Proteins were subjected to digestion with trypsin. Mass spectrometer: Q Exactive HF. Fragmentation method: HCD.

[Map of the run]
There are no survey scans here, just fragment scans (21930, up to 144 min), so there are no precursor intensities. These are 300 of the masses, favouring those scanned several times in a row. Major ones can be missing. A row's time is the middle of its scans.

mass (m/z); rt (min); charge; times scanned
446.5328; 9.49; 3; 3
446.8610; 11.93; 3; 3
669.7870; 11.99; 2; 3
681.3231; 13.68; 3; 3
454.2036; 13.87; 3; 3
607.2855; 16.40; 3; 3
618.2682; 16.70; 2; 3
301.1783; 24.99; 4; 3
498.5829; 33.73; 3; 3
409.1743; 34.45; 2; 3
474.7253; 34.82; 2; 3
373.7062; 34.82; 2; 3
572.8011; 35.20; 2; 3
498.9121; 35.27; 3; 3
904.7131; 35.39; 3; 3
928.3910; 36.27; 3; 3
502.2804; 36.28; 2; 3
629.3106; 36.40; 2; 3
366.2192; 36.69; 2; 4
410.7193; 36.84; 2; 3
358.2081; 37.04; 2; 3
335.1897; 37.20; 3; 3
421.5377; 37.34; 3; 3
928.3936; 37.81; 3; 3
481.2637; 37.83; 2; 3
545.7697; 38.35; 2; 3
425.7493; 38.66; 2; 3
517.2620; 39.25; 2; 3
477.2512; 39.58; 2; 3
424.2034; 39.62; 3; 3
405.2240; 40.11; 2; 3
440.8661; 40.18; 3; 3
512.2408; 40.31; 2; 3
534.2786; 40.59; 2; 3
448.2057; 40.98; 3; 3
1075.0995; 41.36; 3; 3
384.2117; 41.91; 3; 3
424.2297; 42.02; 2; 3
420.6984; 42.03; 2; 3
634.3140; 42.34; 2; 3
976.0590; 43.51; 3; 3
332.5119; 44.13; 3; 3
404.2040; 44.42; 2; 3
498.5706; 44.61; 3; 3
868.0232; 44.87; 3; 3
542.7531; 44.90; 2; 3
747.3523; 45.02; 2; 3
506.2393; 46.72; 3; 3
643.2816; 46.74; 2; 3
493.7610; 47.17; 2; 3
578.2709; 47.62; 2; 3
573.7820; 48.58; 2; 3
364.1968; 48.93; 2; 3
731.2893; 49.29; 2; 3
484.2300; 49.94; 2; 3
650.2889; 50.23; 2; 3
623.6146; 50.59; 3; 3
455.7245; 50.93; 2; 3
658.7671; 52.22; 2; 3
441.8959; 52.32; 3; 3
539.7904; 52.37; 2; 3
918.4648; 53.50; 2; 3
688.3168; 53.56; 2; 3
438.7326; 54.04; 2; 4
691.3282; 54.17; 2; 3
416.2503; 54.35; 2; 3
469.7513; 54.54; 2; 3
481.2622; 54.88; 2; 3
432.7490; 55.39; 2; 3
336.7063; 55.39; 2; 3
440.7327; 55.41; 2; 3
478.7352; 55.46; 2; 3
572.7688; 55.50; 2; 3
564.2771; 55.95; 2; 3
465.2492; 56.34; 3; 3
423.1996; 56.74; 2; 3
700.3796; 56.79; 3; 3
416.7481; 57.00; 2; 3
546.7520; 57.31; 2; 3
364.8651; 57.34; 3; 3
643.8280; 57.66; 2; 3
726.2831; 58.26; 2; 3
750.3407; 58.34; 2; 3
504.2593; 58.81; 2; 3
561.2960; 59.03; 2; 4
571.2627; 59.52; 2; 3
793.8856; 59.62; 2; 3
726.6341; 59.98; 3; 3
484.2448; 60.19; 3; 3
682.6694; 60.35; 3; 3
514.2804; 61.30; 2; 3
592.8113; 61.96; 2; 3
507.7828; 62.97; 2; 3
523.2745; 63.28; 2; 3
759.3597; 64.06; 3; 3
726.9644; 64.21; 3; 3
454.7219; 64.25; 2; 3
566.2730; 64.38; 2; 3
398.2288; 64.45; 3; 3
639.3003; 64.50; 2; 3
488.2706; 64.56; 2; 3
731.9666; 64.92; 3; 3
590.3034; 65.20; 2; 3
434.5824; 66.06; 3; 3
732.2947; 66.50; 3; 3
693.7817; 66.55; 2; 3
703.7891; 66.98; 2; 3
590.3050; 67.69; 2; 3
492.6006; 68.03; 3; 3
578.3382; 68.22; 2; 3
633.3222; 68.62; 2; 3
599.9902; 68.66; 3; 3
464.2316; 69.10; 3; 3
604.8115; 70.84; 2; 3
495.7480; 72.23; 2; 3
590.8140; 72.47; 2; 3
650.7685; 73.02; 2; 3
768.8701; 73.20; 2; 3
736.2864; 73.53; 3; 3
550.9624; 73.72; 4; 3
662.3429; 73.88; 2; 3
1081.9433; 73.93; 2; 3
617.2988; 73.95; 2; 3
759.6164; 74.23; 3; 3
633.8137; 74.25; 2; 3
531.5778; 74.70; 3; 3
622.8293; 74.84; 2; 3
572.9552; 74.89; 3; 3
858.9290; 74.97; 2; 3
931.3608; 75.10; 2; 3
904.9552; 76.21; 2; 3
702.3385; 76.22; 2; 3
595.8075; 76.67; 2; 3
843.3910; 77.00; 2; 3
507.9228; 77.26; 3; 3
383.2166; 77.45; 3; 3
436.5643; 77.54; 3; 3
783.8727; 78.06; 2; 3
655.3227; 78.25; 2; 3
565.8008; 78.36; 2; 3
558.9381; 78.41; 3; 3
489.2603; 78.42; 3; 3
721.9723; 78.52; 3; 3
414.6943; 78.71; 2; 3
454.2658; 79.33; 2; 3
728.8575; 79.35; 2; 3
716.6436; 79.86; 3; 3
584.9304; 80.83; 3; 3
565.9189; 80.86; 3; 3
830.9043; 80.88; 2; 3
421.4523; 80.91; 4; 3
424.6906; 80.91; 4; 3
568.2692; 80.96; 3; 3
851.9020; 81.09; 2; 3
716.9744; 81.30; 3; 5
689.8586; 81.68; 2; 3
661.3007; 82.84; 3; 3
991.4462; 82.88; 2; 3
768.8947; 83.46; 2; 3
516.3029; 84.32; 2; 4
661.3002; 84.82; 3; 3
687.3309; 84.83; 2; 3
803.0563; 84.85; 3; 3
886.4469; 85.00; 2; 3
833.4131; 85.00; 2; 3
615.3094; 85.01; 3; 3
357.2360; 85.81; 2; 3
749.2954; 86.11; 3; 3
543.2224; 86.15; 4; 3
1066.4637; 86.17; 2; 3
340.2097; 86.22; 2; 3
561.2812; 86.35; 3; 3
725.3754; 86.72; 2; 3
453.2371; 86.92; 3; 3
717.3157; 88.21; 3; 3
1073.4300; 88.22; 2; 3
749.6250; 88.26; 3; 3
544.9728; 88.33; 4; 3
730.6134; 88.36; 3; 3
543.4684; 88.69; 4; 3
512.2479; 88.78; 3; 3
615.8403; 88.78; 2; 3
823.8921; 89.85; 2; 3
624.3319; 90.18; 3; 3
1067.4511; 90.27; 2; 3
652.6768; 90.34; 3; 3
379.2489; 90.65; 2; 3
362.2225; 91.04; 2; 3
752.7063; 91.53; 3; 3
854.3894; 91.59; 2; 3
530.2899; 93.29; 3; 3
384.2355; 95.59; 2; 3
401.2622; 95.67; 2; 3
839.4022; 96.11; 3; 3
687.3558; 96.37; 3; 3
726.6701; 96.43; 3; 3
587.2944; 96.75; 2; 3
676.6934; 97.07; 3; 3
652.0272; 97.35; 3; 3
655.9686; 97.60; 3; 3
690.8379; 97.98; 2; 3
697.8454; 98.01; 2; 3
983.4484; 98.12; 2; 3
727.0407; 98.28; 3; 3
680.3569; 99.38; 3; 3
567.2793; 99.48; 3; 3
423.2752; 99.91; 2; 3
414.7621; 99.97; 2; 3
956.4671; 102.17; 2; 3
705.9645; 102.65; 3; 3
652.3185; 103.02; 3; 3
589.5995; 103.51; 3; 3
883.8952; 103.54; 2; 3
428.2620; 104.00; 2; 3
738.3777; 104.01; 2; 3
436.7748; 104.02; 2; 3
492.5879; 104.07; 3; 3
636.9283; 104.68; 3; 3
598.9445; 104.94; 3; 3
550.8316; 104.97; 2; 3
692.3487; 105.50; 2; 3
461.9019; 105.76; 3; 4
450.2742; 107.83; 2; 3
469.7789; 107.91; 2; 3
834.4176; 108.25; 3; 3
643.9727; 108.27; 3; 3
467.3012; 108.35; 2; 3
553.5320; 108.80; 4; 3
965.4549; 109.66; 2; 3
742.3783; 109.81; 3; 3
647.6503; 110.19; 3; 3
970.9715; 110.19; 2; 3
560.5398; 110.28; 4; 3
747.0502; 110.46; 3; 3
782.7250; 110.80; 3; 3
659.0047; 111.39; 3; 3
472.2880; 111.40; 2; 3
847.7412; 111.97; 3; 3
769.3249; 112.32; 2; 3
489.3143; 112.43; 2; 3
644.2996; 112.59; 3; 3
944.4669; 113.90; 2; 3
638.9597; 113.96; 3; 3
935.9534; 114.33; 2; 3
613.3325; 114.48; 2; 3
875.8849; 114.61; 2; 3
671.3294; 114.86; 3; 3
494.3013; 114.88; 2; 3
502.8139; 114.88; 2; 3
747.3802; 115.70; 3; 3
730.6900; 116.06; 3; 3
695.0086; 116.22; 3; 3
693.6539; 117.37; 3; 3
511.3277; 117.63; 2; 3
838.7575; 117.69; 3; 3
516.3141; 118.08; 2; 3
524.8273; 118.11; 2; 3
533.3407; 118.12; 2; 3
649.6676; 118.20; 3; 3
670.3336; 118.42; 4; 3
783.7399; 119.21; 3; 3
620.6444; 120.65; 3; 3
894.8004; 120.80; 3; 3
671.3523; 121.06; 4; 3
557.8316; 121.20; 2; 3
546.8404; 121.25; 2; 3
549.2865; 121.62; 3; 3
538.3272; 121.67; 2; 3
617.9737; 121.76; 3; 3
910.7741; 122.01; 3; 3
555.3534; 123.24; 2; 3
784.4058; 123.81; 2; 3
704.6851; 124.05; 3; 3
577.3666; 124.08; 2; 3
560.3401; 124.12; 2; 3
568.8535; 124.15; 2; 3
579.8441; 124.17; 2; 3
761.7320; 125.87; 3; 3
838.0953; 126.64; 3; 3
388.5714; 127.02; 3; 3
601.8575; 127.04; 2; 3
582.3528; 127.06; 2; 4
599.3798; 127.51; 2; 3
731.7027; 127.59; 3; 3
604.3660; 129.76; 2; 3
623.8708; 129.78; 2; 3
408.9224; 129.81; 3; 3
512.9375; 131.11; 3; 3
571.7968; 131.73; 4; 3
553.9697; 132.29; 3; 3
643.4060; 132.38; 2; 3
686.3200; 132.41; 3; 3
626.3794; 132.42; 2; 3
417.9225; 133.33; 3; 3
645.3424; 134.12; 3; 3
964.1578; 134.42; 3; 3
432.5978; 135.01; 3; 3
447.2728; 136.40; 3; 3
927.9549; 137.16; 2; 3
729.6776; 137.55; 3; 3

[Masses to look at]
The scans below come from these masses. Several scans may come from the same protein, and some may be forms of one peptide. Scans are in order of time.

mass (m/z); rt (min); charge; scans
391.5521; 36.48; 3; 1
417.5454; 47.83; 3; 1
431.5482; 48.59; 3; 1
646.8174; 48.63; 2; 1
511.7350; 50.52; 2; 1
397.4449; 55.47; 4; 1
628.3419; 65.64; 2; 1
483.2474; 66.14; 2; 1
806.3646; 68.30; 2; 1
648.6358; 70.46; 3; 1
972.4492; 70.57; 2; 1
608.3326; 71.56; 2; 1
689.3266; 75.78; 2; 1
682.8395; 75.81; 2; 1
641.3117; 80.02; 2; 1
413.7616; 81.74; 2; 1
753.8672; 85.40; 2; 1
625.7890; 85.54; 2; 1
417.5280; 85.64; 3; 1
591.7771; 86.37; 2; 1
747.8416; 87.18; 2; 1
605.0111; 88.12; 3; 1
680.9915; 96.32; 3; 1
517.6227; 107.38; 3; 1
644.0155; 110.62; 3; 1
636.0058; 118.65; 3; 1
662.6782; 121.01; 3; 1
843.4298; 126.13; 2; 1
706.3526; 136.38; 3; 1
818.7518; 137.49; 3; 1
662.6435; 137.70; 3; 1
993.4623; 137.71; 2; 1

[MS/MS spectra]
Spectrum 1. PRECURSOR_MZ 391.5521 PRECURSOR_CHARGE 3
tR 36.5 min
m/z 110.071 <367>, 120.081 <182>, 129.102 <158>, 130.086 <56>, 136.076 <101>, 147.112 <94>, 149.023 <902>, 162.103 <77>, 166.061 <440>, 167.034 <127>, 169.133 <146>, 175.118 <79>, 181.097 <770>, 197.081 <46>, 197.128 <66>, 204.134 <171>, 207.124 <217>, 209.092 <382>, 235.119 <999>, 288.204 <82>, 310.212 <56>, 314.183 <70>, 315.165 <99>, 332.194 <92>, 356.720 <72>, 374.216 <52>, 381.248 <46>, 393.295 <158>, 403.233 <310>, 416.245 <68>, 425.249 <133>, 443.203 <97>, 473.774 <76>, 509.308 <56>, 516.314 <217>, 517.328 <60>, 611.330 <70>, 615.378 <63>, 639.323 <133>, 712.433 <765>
Fragment ions:
147.112	y1
204.134	y2
332.194	y3
403.233	y4
516.314	y5
615.378	y6
712.433	y7
356.720	y7++
425.249	y8++
473.774	y9++
129.102	y1-H2O
130.086	y1-NH3
314.183	y3-H2O
315.165	y3-NH3
209.092	b2-H2O
443.203	b4-H2O
639.323	b6-H2O
310.212	internal-PVL
381.248	internal-PVLA
509.308	internal-PVLAQ
110.071	H immonium
Candidate: EPPHPVLAQGK (confidence 99%)

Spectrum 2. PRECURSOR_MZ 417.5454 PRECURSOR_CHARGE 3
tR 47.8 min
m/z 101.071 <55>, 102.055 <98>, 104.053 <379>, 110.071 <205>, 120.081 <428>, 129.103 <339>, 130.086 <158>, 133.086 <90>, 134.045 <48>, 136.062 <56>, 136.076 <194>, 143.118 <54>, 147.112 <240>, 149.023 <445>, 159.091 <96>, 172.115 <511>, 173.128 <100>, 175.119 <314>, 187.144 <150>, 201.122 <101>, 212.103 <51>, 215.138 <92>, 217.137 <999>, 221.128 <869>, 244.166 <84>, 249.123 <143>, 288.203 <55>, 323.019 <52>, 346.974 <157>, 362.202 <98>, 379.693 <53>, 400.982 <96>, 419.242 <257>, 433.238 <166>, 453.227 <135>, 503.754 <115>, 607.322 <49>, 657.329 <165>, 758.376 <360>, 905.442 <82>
Fragment ions:
147.112	y1
362.202	y3
433.238	y4
657.329	y6
758.376	y7
379.693	y7++
905.442	y8
453.227	y8++
503.754	y9++
129.103	y1-H2O
130.086	y1-NH3
217.137	a2
187.144	internal-IT-CO
215.138	internal-IT
221.128	internal-TF-CO
249.123	internal-TF
101.071	Q immonium
104.053	M immonium
110.071	H immonium
120.081	F immonium
Candidate: MITFTSHASQK (confidence 99%)

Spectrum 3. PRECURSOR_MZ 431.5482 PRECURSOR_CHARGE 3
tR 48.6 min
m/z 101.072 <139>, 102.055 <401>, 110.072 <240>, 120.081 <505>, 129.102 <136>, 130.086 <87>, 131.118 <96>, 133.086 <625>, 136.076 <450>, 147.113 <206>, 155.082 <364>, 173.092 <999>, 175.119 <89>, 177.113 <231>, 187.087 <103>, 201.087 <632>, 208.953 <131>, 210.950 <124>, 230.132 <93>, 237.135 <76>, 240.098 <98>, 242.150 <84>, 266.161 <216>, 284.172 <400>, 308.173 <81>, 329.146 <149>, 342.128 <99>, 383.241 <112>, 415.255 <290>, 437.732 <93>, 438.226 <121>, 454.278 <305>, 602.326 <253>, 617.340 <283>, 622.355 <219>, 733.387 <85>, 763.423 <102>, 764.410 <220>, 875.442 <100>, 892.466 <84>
Fragment ions:
147.113	y1
284.172	y2
383.241	y3
454.278	y4
617.340	y5
764.410	y6
892.466	y7
201.087	b2
129.102	y1-H2O
130.086	y1-NH3
266.161	y2-H2O
875.442	y7-NH3
438.226	y7-NH3++
173.092	a2
237.135	internal-VH
308.173	internal-AVH
329.146	internal-AEQ
101.072	Q immonium
102.055	E immonium
110.072	H immonium
120.081	F immonium
136.076	Y immonium
Candidate: AEAEQFYAVHK (confidence 99%)

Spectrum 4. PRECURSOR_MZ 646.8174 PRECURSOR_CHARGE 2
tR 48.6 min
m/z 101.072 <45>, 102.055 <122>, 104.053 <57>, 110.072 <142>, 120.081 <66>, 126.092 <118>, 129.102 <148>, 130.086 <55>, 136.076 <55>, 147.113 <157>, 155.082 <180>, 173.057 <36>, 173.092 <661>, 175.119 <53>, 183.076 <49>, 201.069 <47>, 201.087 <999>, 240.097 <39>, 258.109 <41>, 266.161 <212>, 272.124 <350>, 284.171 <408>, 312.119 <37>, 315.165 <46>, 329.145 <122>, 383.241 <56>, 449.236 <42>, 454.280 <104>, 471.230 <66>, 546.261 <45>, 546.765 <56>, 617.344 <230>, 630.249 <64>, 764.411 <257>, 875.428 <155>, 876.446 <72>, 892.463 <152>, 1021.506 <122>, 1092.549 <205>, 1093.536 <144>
The same neutral mass as scan 3, in a different charge state and at about the same time. Shared peaks include that scan's b2, y1, y2, y3, y4, y5, y6 and y7.
Fragment ions:
147.113	y1
284.171	y2
383.241	y3
454.280	y4
617.344	y5
764.411	y6
892.463	y7
1021.506	y8
1092.549	y9
201.087	b2
272.124	b3
129.102	y1-H2O
130.086	y1-NH3
266.161	y2-H2O
875.428	y7-NH3
183.076	b2-H2O
173.092	a2
240.097	internal-EQ-H2O
258.109	internal-EQ
329.145	internal-AEQ
101.072	Q immonium
102.055	E immonium
110.072	H immonium
120.081	F immonium
136.076	Y immonium
Candidate: AEAEQFYAVHK (confidence 99%)

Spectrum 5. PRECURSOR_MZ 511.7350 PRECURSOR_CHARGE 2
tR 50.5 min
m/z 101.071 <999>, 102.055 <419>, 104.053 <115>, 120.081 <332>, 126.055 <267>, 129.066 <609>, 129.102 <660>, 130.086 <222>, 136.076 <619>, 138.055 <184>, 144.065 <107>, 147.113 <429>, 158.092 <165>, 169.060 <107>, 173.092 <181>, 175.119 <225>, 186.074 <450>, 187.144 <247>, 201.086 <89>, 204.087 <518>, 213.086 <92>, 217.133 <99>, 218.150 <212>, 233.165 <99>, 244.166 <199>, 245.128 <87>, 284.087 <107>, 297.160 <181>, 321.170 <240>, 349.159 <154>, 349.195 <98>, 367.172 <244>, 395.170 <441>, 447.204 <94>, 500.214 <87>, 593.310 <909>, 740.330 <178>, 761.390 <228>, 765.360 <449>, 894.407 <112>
Fragment ions:
147.113	y1
218.150	y2
349.195	y3
593.310	y5
297.160	y5++
765.360	y7
894.407	y8
129.066	b2
129.102	y1-H2O
130.086	y1-NH3
101.071	a2
173.092	internal-AE-CO
201.086	internal-AE
213.086	internal-DP
217.133	internal-PF-CO
245.128	internal-PF
447.204	internal-PFMA
102.055	E immonium
104.053	M immonium
120.081	F immonium
Candidate: GAEGDPFMAK (confidence 99%)

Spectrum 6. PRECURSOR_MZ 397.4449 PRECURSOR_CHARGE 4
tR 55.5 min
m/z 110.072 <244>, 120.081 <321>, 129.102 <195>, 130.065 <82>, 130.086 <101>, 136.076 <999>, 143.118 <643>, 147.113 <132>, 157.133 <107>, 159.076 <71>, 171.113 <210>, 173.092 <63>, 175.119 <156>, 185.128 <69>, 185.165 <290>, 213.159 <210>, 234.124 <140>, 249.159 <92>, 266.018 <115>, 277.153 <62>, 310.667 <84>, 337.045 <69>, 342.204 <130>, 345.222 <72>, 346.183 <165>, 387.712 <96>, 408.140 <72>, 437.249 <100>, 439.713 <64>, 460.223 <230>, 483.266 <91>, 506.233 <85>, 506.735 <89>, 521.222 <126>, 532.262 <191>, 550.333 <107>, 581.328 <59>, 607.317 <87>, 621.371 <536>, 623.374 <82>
Fragment ions:
147.113	y1
483.266	y4
310.667	y5++
506.233	y8++
213.159	b2
342.204	b3
129.102	y1-H2O
130.086	y1-NH3
439.713	y7-H2O++
185.165	a2
408.140	internal-YDE
110.072	H immonium
120.081	F immonium
136.076	Y immonium
506.735	y8++ iso1
Candidate: IVEAYDEFHAQHK (confidence 99%)

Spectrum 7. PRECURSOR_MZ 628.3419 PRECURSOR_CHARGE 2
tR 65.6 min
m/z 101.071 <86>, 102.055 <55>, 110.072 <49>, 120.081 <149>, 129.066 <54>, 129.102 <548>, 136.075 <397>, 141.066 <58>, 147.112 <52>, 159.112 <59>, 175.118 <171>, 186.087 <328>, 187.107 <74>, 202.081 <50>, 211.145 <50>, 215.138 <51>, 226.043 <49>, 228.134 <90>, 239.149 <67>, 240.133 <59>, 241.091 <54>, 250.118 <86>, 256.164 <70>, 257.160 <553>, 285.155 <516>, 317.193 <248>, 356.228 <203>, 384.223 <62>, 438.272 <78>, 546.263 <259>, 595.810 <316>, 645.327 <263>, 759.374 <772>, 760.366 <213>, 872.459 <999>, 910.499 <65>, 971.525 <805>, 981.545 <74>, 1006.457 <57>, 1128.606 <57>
Fragment ions:
175.118	y1
317.193	y3
546.263	y5
645.327	y6
759.374	y7
872.459	y8
971.525	y9
129.066	b2
186.087	b3
285.155	b4
384.223	b5
101.071	a2
257.160	a4
356.228	a5
228.134	internal-LN
256.164	internal-GVV
Candidate: GAGVVLNVNDAAR (confidence 99%)

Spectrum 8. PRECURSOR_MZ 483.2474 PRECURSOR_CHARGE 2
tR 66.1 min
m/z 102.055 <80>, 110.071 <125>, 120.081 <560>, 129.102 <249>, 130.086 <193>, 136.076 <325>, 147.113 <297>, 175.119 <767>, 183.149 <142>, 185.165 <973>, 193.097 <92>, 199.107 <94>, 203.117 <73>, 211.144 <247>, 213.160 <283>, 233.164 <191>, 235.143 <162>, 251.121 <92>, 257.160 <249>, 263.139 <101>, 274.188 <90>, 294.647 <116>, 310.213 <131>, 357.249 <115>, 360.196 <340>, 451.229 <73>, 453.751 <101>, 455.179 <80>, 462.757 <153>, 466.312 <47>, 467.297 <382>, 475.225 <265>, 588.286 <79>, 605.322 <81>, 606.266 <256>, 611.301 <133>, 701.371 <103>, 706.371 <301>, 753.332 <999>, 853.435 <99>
Fragment ions:
175.119	y1
360.196	y3
475.225	y4
606.266	y5
753.332	y6
213.160	b2
588.286	b5-H2O
185.165	a2
120.081	F immonium
Candidate: VIFMDQGR (confidence 98%)

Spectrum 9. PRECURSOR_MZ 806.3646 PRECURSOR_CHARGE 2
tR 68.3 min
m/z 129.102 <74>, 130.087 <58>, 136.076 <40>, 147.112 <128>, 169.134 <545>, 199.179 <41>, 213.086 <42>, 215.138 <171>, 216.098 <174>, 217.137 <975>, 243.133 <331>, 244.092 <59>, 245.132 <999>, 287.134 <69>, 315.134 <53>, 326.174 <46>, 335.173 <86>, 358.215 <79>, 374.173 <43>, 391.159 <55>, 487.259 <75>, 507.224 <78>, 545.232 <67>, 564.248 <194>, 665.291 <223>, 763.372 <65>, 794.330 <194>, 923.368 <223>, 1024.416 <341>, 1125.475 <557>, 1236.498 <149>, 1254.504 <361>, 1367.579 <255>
Fragment ions: -
Candidate: none found

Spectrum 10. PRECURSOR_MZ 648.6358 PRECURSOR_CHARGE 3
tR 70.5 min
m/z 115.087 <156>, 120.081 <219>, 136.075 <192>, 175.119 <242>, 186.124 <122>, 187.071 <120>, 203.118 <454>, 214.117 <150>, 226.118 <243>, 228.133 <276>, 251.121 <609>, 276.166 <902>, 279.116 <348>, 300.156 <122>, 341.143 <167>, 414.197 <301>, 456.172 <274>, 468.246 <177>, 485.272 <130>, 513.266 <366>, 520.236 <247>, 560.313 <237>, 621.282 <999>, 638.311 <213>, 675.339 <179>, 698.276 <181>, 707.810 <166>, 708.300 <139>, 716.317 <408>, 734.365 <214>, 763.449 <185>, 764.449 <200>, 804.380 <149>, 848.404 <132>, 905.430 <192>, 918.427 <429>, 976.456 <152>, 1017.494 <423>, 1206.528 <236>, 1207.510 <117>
Fragment ions:
175.119	y1
276.166	y2
520.236	y4
621.282	y5
734.365	y6
848.404	y7
905.430	y8
976.456	y9
1206.528	y11
716.317	y13++
187.071	b2
300.156	b3
414.197	b4
513.266	b5
707.810	y13-NH3++
485.272	a5
186.124	internal-NV-CO
214.117	internal-NV
226.118	internal-PQ
228.133	internal-LN
341.143	internal-PQD
456.172	internal-PQDD
Candidate: ADLNVPQDDAGNITEDTR (confidence 99%)

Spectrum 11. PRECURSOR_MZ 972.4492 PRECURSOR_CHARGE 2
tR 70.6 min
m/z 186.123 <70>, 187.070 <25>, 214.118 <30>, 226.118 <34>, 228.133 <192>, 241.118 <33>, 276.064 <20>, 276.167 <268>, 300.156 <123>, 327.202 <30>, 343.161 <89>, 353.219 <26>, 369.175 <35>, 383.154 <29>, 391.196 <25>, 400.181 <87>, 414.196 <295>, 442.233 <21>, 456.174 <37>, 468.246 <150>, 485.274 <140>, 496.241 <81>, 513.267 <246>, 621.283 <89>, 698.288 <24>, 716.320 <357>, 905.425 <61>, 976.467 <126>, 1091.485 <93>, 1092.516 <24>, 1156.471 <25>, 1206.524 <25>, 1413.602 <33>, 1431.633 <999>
The same neutral mass as scan 10, in a different charge state and at about the same time. The peaks in common include scan 10's b4, b5, y2, y5, y8, y9, y11 and y13++.
Fragment ions:
276.167	y2
391.196	y3
621.283	y5
905.425	y8
976.467	y9
1091.485	y10
1206.524	y11
1431.633	y13
716.320	y13++
187.070	b2
300.156	b3
414.196	b4
513.267	b5
1413.602	y13-H2O
496.241	b5-NH3
485.274	a5
186.123	internal-NV-CO
214.118	internal-NV
226.118	internal-PQ
228.133	internal-LN
327.202	internal-LNV
343.161	internal-DLN
456.174	internal-PQDD
Candidate: ADLNVPQDDAGNITEDTR (confidence 99%)

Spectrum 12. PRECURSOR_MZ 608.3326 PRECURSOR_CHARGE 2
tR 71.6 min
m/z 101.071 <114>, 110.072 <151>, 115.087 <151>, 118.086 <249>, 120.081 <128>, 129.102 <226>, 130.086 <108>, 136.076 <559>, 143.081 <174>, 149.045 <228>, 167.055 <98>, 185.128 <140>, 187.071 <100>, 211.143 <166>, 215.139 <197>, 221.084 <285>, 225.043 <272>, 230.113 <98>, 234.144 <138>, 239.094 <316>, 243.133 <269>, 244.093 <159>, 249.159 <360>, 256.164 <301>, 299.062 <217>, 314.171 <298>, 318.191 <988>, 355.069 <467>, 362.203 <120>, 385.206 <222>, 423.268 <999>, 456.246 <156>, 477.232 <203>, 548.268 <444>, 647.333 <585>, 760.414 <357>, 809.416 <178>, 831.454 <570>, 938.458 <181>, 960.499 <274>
Fragment ions:
234.144	y2
362.203	y3
477.232	y4
548.268	y5
647.333	y6
760.414	y7
831.454	y8
960.499	y9
143.081	b2
256.164	b3
385.206	b4
456.246	b5
129.102	y1-H2O
130.086	y1-NH3
115.087	a2
314.171	internal-ALE
101.071	Q immonium
Candidate: AALEAIVADQSK (confidence 99%)

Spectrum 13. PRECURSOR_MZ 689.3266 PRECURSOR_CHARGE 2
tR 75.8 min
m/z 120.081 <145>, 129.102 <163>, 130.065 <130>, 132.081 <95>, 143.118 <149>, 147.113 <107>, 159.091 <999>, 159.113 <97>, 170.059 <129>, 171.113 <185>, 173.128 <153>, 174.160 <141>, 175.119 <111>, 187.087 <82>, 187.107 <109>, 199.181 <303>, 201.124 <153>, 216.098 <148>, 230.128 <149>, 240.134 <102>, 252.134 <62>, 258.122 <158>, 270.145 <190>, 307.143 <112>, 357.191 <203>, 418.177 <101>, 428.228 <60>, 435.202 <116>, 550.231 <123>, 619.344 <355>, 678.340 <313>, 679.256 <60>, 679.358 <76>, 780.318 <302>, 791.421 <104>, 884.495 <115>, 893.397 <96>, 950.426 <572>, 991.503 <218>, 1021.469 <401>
Fragment ions:
147.113	y1
307.143	y2
435.202	y3
550.231	y4
780.318	y6
893.397	y7
950.426	y8
1021.469	y9
171.113	b2
357.191	b3
428.228	b4
129.102	y1-H2O
418.177	y3-NH3
143.118	a2
230.128	internal-AW-CO
258.122	internal-AW
159.091	W immonium
Candidate: VAWAGLTEDQC[+57.0215]K (confidence 99%)

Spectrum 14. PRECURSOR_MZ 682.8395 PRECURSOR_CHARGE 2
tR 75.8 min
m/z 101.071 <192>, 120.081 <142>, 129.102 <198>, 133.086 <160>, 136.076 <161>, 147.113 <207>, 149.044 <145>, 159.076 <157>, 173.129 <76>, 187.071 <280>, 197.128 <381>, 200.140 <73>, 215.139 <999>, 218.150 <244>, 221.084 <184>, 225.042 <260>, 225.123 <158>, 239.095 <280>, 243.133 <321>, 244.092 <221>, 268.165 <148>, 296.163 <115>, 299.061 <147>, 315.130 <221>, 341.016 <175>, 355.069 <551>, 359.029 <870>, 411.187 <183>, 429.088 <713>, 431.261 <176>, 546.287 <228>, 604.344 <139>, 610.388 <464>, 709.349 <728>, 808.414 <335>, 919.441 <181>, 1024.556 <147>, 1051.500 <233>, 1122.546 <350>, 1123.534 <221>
Fragment ions:
147.113	y1
218.150	y2
431.261	y4
546.287	y5
709.349	y6
808.414	y7
1051.500	y9
1122.546	y10
243.133	b2
129.102	y1-H2O
200.140	y2-H2O
919.441	y8-NH3
225.123	b2-H2O
296.163	b3-H2O
411.187	b4-H2O
215.139	a2
159.076	internal-AD-CO
187.071	internal-AD
244.092	internal-DQ
315.130	internal-ADQ
101.071	Q immonium
136.076	Y immonium
Candidate: ELADQVYDNVAK (confidence 99%)

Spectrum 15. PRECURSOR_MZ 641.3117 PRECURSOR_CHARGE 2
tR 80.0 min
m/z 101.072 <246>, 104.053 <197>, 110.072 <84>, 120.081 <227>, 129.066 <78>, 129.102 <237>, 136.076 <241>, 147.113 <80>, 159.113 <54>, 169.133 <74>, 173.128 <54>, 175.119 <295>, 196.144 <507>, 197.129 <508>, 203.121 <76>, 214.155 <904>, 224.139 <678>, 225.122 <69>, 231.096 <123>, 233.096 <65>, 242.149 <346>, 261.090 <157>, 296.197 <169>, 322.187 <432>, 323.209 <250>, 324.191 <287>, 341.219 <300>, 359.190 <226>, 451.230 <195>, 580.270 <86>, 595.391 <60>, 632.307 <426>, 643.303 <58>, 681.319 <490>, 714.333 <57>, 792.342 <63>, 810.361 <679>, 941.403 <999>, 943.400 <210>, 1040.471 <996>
Fragment ions:
175.119	y1
322.187	y2
451.230	y3
580.270	y4
681.319	y5
810.361	y6
941.403	y7
1040.471	y8
242.149	b2
341.219	b3
792.342	y6-H2O
224.139	b2-H2O
225.122	b2-NH3
323.209	b3-H2O
324.191	b3-NH3
943.400	b8-NH3
101.072	a1
214.155	a2
632.307	precursor-H2O++
231.096	internal-ET
233.096	internal-ME-CO
261.090	internal-ME
104.053	M immonium
120.081	F immonium
Candidate: QLVMETEEFR (confidence 99%)

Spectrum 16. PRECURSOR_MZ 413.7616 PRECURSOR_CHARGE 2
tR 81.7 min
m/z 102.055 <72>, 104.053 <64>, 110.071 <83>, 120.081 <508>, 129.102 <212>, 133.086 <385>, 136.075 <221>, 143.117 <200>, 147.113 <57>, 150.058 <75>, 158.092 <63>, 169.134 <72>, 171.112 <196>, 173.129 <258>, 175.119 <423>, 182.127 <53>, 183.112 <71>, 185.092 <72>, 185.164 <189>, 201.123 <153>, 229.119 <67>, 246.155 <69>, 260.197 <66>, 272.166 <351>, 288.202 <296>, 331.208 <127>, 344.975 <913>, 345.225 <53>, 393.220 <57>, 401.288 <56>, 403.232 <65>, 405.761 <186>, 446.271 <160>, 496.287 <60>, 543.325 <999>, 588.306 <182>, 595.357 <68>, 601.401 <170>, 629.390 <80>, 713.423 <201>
Fragment ions:
175.119	y1
288.202	y2
345.225	y3
446.271	y4
543.325	y5
272.166	y5++
713.423	y7
171.112	b2
158.092	y1-NH3
143.117	a2
Candidate: LGLPTGLR (confidence 99%)

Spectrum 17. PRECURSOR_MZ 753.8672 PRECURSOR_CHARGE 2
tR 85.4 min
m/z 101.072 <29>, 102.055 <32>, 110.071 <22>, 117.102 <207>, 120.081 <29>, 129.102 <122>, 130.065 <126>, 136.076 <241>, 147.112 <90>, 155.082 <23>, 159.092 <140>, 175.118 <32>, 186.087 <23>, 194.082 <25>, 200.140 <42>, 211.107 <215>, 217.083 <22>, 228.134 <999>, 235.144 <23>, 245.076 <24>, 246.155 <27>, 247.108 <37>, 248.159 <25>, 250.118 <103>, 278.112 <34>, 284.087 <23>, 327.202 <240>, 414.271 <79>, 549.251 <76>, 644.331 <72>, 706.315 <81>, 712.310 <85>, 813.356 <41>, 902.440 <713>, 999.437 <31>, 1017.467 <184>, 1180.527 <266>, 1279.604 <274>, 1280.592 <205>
Fragment ions:
175.118	y1
246.155	y2
706.315	y6
902.440	y8
1017.467	y9
1180.527	y10
1279.604	y11
228.134	b2
327.202	b3
211.107	b2-NH3
200.140	a2
101.072	Q immonium
102.055	E immonium
136.076	Y immonium
Candidate: VQVYDPVAMEEAR (confidence 99%)

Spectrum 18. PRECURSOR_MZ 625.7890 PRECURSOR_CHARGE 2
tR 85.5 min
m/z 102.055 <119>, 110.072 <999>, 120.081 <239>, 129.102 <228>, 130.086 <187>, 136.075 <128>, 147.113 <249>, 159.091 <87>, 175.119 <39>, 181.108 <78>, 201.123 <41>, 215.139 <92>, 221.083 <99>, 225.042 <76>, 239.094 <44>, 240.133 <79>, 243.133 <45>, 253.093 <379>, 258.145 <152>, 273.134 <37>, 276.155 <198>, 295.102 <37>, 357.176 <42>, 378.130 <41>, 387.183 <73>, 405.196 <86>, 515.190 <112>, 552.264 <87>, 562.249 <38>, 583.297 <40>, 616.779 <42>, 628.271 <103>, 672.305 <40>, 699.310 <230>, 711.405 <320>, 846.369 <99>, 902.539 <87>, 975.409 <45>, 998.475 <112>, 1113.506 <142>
Fragment ions:
147.113	y1
276.155	y2
405.196	y3
552.264	y4
998.475	y8
1113.506	y9
253.093	b2
515.190	b4
628.271	b5
699.310	b6
846.369	b7
975.409	b8
129.102	y1-H2O
130.086	y1-NH3
258.145	y2-H2O
387.183	y3-H2O
616.779	precursor-H2O++
378.130	internal-DFD
102.055	E immonium
110.072	H immonium
120.081	F immonium
Candidate: HDFDLAFEEK (confidence 99%)

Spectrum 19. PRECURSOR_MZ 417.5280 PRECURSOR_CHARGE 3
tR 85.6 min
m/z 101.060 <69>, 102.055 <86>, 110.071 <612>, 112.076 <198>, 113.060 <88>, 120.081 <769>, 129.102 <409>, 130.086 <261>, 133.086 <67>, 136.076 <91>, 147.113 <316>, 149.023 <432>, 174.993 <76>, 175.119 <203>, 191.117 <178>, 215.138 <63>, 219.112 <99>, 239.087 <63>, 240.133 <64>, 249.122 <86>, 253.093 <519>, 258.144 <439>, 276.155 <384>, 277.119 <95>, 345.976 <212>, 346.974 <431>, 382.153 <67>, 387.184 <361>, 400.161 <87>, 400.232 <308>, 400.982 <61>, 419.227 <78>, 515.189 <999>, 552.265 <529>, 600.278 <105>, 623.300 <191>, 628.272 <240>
The same neutral mass as scan 18, at another charge and at about the same time. Recurring here: scan 18's b2, b4, b5, y1, y2 and y4.
Fragment ions:
147.113	y1
276.155	y2
552.265	y4
623.300	y5
253.093	b2
400.161	b3
515.189	b4
628.272	b5
129.102	y1-H2O
130.086	y1-NH3
258.144	y2-H2O
387.184	y3-H2O
382.153	b3-H2O
600.278	a5
191.117	internal-AF-CO
219.112	internal-AF
249.122	internal-FE-CO
277.119	internal-FE
102.055	E immonium
110.071	H immonium
120.081	F immonium
Candidate: HDFDLAFEEK (confidence 99%)

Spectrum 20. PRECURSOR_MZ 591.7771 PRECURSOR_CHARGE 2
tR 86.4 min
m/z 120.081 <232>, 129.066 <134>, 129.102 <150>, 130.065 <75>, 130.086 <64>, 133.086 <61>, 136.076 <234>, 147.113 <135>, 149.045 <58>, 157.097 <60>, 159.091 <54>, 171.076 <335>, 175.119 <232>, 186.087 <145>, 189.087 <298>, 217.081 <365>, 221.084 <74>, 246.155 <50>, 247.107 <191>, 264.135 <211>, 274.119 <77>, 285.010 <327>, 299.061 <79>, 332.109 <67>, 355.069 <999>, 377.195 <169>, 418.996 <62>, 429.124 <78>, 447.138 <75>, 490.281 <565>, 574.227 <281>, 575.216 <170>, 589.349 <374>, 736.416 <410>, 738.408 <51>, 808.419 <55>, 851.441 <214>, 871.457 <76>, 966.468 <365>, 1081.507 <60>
Fragment ions:
175.119	y1
246.155	y2
377.195	y3
490.281	y4
589.349	y5
736.416	y6
851.441	y7
966.468	y8
1081.507	y9
217.081	b2
332.109	b3
447.138	b4
429.124	b4-H2O
189.087	a2
120.081	F immonium
Candidate: TDDDFVIMAR (confidence 99%)

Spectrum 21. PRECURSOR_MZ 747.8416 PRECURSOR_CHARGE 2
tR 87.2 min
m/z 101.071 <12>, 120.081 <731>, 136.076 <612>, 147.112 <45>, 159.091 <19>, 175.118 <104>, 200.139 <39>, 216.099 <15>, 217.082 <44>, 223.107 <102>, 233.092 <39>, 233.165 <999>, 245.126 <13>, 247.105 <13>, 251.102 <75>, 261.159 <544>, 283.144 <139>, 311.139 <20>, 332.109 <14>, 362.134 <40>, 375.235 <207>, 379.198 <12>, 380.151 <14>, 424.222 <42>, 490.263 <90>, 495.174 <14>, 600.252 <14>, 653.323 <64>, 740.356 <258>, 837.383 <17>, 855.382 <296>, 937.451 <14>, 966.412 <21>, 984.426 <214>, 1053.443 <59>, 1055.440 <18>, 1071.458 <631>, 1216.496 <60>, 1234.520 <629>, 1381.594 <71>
Fragment ions:
175.118	y1
375.235	y3
490.263	y4
653.323	y5
740.356	y6
855.382	y7
984.426	y8
1071.458	y9
1234.520	y10
1381.594	y11
261.159	b2
424.222	b3
245.126	y2-NH3
966.412	y8-H2O
1053.443	y9-H2O
233.165	a2
217.082	internal-SE
223.107	internal-YS-CO
233.092	internal-YS-H2O
251.102	internal-YS
283.144	internal-FY-CO
311.139	internal-FY
332.109	internal-SED
495.174	internal-YSED
120.081	F immonium
136.076	Y immonium
Candidate: LFYSEDSYDLSR (confidence 99%)

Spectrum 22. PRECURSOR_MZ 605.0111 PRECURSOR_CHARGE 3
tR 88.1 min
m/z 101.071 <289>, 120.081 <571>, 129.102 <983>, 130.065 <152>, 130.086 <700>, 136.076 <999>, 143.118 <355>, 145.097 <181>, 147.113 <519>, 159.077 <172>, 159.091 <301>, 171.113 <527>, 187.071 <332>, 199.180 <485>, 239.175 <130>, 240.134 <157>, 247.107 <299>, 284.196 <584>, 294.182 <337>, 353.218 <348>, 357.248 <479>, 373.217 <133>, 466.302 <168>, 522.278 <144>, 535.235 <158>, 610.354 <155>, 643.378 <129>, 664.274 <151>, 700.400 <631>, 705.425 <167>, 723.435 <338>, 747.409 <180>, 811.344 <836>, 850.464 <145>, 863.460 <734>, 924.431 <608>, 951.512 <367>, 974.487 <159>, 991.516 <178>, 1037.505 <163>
Fragment ions:
147.113	y1
357.248	y3
643.378	y6
700.400	y7
863.460	y8
991.516	y9
610.354	b6
723.435	b7
129.102	y1-H2O
130.086	y1-NH3
974.487	y9-NH3
240.134	b2-H2O
705.425	b7-H2O
353.218	b7-H2O++
466.302	internal-PVGVI
101.071	Q immonium
136.076	Y immonium
Candidate: EKPVGVIVQYGGQTPLK (confidence 99%)

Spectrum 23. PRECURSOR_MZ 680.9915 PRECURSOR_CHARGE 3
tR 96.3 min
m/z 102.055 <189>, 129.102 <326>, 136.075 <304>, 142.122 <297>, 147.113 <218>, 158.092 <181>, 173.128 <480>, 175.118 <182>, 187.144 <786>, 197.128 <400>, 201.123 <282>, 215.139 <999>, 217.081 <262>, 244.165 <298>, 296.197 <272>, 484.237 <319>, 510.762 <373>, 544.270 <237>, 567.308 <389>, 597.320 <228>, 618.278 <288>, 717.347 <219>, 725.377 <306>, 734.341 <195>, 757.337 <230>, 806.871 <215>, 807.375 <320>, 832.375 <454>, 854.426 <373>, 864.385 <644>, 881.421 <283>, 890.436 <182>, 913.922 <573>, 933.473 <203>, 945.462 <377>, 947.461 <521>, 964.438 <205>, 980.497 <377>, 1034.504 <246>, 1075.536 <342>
Fragment ions:
175.118	y1
734.341	y6
890.436	y8
947.461	y9
757.337	y14++
806.871	y15++
864.385	y16++
913.922	y17++
964.438	y18++
215.139	b2
158.092	y1-NH3
197.128	b2-H2O
296.197	b3-H2O
187.144	a2
173.128	internal-TV-CO
201.123	internal-TV
102.055	E immonium
807.375	y15++ iso1
Candidate: LTVDVEDGHQGGVMEELGR (confidence 99%)

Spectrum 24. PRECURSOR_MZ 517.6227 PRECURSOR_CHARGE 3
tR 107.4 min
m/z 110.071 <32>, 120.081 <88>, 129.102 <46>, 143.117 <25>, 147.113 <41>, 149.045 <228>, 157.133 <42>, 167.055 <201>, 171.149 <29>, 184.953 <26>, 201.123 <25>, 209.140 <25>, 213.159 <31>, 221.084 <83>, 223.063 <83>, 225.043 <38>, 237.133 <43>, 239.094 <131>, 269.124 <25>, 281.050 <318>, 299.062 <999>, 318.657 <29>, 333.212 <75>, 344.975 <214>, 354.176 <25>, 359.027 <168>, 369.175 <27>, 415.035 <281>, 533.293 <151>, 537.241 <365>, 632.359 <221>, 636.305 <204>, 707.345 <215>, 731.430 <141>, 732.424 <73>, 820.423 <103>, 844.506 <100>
Fragment ions:
147.113	y1
333.212	y3
533.293	y5
632.359	y6
731.430	y7
844.506	y8
237.133	b2
537.241	b5
269.124	b5++
636.305	b6
318.657	b6++
707.345	b7
354.176	b7++
820.423	b8
129.102	y1-H2O
209.140	a2
110.071	H immonium
Candidate: HVGDQVALVVAESVK (confidence 99%)

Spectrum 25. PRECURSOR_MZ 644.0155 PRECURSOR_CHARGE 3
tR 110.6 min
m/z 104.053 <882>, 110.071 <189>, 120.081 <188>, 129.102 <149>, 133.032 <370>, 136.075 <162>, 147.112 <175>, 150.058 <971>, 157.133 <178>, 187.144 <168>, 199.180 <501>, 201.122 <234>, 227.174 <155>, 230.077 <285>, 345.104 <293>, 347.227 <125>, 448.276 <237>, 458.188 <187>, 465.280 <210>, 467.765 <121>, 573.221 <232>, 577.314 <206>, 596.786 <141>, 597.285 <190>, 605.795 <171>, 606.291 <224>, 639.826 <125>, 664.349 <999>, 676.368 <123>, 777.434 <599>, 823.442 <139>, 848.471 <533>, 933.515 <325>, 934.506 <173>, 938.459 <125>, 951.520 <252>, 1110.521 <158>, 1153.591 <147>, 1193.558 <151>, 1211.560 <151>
Fragment ions:
147.112	y1
347.227	y3
448.276	y4
577.314	y5
664.349	y6
777.434	y7
848.471	y8
951.520	b10
1153.591	b12
933.515	b10-H2O
129.102	a2
201.122	internal-SL
104.053	M immonium
110.071	H immonium
Candidate: VGVLHSLSGTMAISETSLK (confidence 90%)

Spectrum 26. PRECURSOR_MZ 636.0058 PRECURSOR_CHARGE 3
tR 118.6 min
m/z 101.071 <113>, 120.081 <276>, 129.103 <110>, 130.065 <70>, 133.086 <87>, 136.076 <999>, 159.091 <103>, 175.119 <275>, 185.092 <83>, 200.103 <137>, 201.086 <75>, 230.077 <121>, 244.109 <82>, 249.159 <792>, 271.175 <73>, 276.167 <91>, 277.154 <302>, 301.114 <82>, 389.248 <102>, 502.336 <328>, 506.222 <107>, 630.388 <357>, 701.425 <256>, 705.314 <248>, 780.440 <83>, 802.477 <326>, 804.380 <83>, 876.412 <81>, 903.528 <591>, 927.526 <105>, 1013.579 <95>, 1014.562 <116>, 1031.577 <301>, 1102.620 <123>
Fragment ions:
175.119	y1
276.167	y2
389.248	y3
502.336	y4
630.388	y5
701.425	y6
802.477	y7
903.528	y8
1031.577	y9
1102.620	y10
277.154	b2
506.222	b4
705.314	b6
804.380	b7
1013.579	y9-H2O
1014.562	y9-NH3
249.159	a2
200.103	internal-AQ
230.077	internal-ND
301.114	internal-NDA
101.071	Q immonium
136.076	Y immonium
Candidate: YLNDAQVAQTTAQLLTR (confidence 99%)

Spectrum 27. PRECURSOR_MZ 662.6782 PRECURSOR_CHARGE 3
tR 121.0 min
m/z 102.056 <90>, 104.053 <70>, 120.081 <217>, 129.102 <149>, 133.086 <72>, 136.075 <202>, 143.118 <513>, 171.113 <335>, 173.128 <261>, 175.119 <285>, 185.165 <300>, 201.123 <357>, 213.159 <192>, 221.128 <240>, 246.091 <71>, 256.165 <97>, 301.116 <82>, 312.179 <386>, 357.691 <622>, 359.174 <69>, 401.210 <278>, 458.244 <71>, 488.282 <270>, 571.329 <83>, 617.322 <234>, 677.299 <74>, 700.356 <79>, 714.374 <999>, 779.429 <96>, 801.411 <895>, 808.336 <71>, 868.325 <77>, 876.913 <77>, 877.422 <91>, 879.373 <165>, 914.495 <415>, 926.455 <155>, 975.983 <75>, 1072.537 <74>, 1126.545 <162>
Fragment ions:
175.119	y1
488.282	y4
617.322	y5
714.374	y6
357.691	y6++
401.210	y7++
914.495	y8
213.159	b2
458.244	b4
571.329	b5
700.356	b6
801.411	b7
1072.537	b10
185.165	a2
173.128	internal-IS-CO
201.123	internal-IS
246.091	internal-MN
359.174	internal-MNI
102.056	E immonium
104.053	M immonium
Candidate: LVMNIETN[+0.9840]GVISPEEAIR (confidence 90%)

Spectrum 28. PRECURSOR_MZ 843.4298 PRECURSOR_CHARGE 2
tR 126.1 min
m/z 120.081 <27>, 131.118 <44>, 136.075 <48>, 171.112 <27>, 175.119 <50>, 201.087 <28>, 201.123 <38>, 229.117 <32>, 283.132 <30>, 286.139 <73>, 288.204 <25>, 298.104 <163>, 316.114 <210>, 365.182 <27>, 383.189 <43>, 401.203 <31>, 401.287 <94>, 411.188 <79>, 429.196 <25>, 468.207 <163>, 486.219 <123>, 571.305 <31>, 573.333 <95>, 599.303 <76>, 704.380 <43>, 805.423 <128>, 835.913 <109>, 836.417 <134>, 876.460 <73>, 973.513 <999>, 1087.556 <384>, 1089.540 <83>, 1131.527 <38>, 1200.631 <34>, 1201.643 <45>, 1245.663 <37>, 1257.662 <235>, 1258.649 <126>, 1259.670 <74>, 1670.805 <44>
Fragment ions: -
Candidate: not identified

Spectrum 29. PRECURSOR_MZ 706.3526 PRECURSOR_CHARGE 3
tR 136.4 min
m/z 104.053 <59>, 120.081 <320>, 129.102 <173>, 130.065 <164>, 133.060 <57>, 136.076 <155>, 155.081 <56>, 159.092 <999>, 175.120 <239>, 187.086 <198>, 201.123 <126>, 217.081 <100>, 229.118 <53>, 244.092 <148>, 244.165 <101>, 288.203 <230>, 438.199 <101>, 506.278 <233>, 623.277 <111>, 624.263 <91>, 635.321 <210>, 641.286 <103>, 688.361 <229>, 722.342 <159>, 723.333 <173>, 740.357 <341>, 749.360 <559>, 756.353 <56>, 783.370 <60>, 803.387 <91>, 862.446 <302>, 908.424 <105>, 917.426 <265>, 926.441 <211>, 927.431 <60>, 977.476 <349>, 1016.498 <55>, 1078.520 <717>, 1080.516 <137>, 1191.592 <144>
Fragment ions:
175.120	y1
288.203	y2
506.278	y4
635.321	y5
749.360	y6
862.446	y7
977.476	y8
1078.520	y9
1191.592	y10
803.387	y13++
641.286	b7
740.357	b8
926.441	b9
438.199	b5-NH3
623.277	b7-H2O
624.263	b7-NH3
722.342	b8-H2O
723.333	b8-NH3
908.424	b9-H2O
155.081	internal-GP
201.123	internal-EV-CO
217.081	internal-TD
229.118	internal-EV
104.053	M immonium
159.092	W immonium
Candidate: QAGPTGEVWLTDINESMLR (confidence 99%)
Probable co-eluting peptide: DQQEAALVDMVNDGVEDLR [z=3] - b2 244.092, y6 688.361, b7 756.353, y8 917.426, y9 1016.498

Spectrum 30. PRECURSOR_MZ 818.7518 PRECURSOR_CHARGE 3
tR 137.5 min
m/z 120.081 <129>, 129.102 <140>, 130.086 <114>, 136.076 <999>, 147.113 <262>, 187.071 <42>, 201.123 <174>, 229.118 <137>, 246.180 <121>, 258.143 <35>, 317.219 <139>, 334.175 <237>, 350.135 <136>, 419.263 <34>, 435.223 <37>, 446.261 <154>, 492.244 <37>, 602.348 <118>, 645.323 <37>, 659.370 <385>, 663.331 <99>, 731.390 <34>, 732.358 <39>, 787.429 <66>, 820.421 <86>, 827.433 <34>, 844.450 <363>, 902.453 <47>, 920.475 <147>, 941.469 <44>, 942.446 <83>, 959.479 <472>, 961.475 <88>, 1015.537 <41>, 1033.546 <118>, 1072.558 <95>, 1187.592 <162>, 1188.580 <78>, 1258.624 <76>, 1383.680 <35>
Fragment ions:
147.113	y1
246.180	y2
317.219	y3
446.261	y4
602.348	y6
659.370	y7
787.429	y8
844.450	y9
959.479	y10
1072.558	y11
1187.592	y12
1258.624	y13
334.175	b3
663.331	b6
920.475	b9
1033.546	b10
129.102	y1-H2O
130.086	y1-NH3
827.433	y9-NH3
941.469	y10-H2O
942.446	y10-NH3
645.323	b6-H2O
902.453	b9-H2O
1015.537	b10-H2O
187.071	internal-AD
201.123	internal-LS
229.118	internal-DL
258.143	internal-LSG
350.135	internal-YAD
435.223	internal-GYIT
136.076	Y immonium
Candidate: IGYITDLSGLYADIDGQGGVEAVK (confidence 99%)

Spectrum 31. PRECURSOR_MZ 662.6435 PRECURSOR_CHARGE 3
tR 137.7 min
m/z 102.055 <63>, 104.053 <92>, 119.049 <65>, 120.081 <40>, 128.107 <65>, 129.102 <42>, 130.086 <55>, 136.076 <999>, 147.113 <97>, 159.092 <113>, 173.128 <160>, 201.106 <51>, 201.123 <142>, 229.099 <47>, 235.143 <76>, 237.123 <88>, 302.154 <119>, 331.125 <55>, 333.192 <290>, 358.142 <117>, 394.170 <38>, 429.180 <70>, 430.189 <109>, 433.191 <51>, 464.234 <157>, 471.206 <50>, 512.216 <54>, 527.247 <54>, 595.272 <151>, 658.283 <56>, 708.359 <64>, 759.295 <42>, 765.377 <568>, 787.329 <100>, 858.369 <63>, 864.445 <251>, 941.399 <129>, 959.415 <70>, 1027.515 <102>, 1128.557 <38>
Fragment ions:
147.113	y1
333.192	y2
464.234	y3
595.272	y4
708.359	y5
765.377	y6
864.445	y7
1027.515	y8
1128.557	y9
201.123	b2
430.189	b4
527.247	b5
658.283	b6
787.329	b7
858.369	b8
959.415	b9
129.102	y1-H2O
130.086	y1-NH3
941.399	b9-H2O
173.128	a2
201.106	internal-PM-CO
229.099	internal-PM
302.154	internal-GIM
331.125	internal-TND
358.142	internal-PME
429.180	internal-PMEA
433.191	internal-GIMM
102.055	E immonium
104.053	M immonium
136.076	Y immonium
159.092	W immonium
Candidate: VTNDPMEATYVGIMMWK (confidence 99%)

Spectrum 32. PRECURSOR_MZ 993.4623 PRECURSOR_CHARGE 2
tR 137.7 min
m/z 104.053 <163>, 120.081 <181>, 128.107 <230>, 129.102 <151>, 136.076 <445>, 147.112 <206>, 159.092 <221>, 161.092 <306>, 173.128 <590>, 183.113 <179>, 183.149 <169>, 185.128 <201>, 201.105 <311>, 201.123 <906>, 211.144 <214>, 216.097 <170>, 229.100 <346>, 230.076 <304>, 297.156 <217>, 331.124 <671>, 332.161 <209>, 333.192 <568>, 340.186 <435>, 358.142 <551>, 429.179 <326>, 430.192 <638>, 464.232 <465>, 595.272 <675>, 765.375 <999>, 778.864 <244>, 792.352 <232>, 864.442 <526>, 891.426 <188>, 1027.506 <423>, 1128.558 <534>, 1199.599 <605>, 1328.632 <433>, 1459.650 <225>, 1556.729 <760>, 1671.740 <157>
The same neutral mass as scan 31, in a different charge state and at about the same time. The peaks in common include scan 31's y1, y2, y3, y4, y6, y7, y8 and y9.
Fragment ions:
147.112	y1
333.192	y2
464.232	y3
595.272	y4
765.375	y6
864.442	y7
1027.506	y8
1128.558	y9
1199.599	y10
1328.632	y11
1459.650	y12
1556.729	y13
778.864	y13++
1671.740	y14
201.123	b2
430.192	b4
129.102	y1-H2O
183.113	b2-H2O
297.156	b3-H2O
173.128	a2
201.105	internal-PM-CO
216.097	internal-TN
229.100	internal-PM
230.076	internal-ND
331.124	internal-TND
358.142	internal-PME
429.179	internal-PMEA
104.053	M immonium
136.076	Y immonium
159.092	W immonium
Candidate: VTNDPMEATYVGIMMWK (confidence 99%)

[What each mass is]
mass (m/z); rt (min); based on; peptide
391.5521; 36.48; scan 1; EPPHPVLAQGK
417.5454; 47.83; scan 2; MITFTSHASQK
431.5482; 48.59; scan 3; AEAEQFYAVHK
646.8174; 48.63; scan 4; AEAEQFYAVHK
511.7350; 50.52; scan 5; GAEGDPFMAK
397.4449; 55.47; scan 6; IVEAYDEFHAQHK
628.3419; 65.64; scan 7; GAGVVLNVNDAAR
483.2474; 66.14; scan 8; VIFMDQGR
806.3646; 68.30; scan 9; unlabelled
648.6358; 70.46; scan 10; ADLNVPQDDAGNITEDTR
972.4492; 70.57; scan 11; ADLNVPQDDAGNITEDTR
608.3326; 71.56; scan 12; AALEAIVADQSK
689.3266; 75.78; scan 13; VAWAGLTEDQC[+57.0215]K
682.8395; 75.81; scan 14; ELADQVYDNVAK
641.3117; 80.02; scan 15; QLVMETEEFR
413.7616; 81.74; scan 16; LGLPTGLR
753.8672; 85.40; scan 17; VQVYDPVAMEEAR
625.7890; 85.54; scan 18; HDFDLAFEEK
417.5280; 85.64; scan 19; HDFDLAFEEK
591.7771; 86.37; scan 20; TDDDFVIMAR
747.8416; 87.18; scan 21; LFYSEDSYDLSR
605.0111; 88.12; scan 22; EKPVGVIVQYGGQTPLK
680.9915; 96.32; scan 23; LTVDVEDGHQGGVMEELGR
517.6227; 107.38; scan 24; HVGDQVALVVAESVK
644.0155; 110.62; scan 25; VGVLHSLSGTMAISETSLK
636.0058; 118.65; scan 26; YLNDAQVAQTTAQLLTR
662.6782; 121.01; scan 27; LVMNIETN[+0.9840]GVISPEEAIR
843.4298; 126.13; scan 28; unlabelled
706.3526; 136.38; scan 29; QAGPTGEVWLTDINESMLR
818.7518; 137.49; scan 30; IGYITDLSGLYADIDGQGGVEAVK
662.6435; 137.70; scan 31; VTNDPMEATYVGIMMWK
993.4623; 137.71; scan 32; VTNDPMEATYVGIMMWK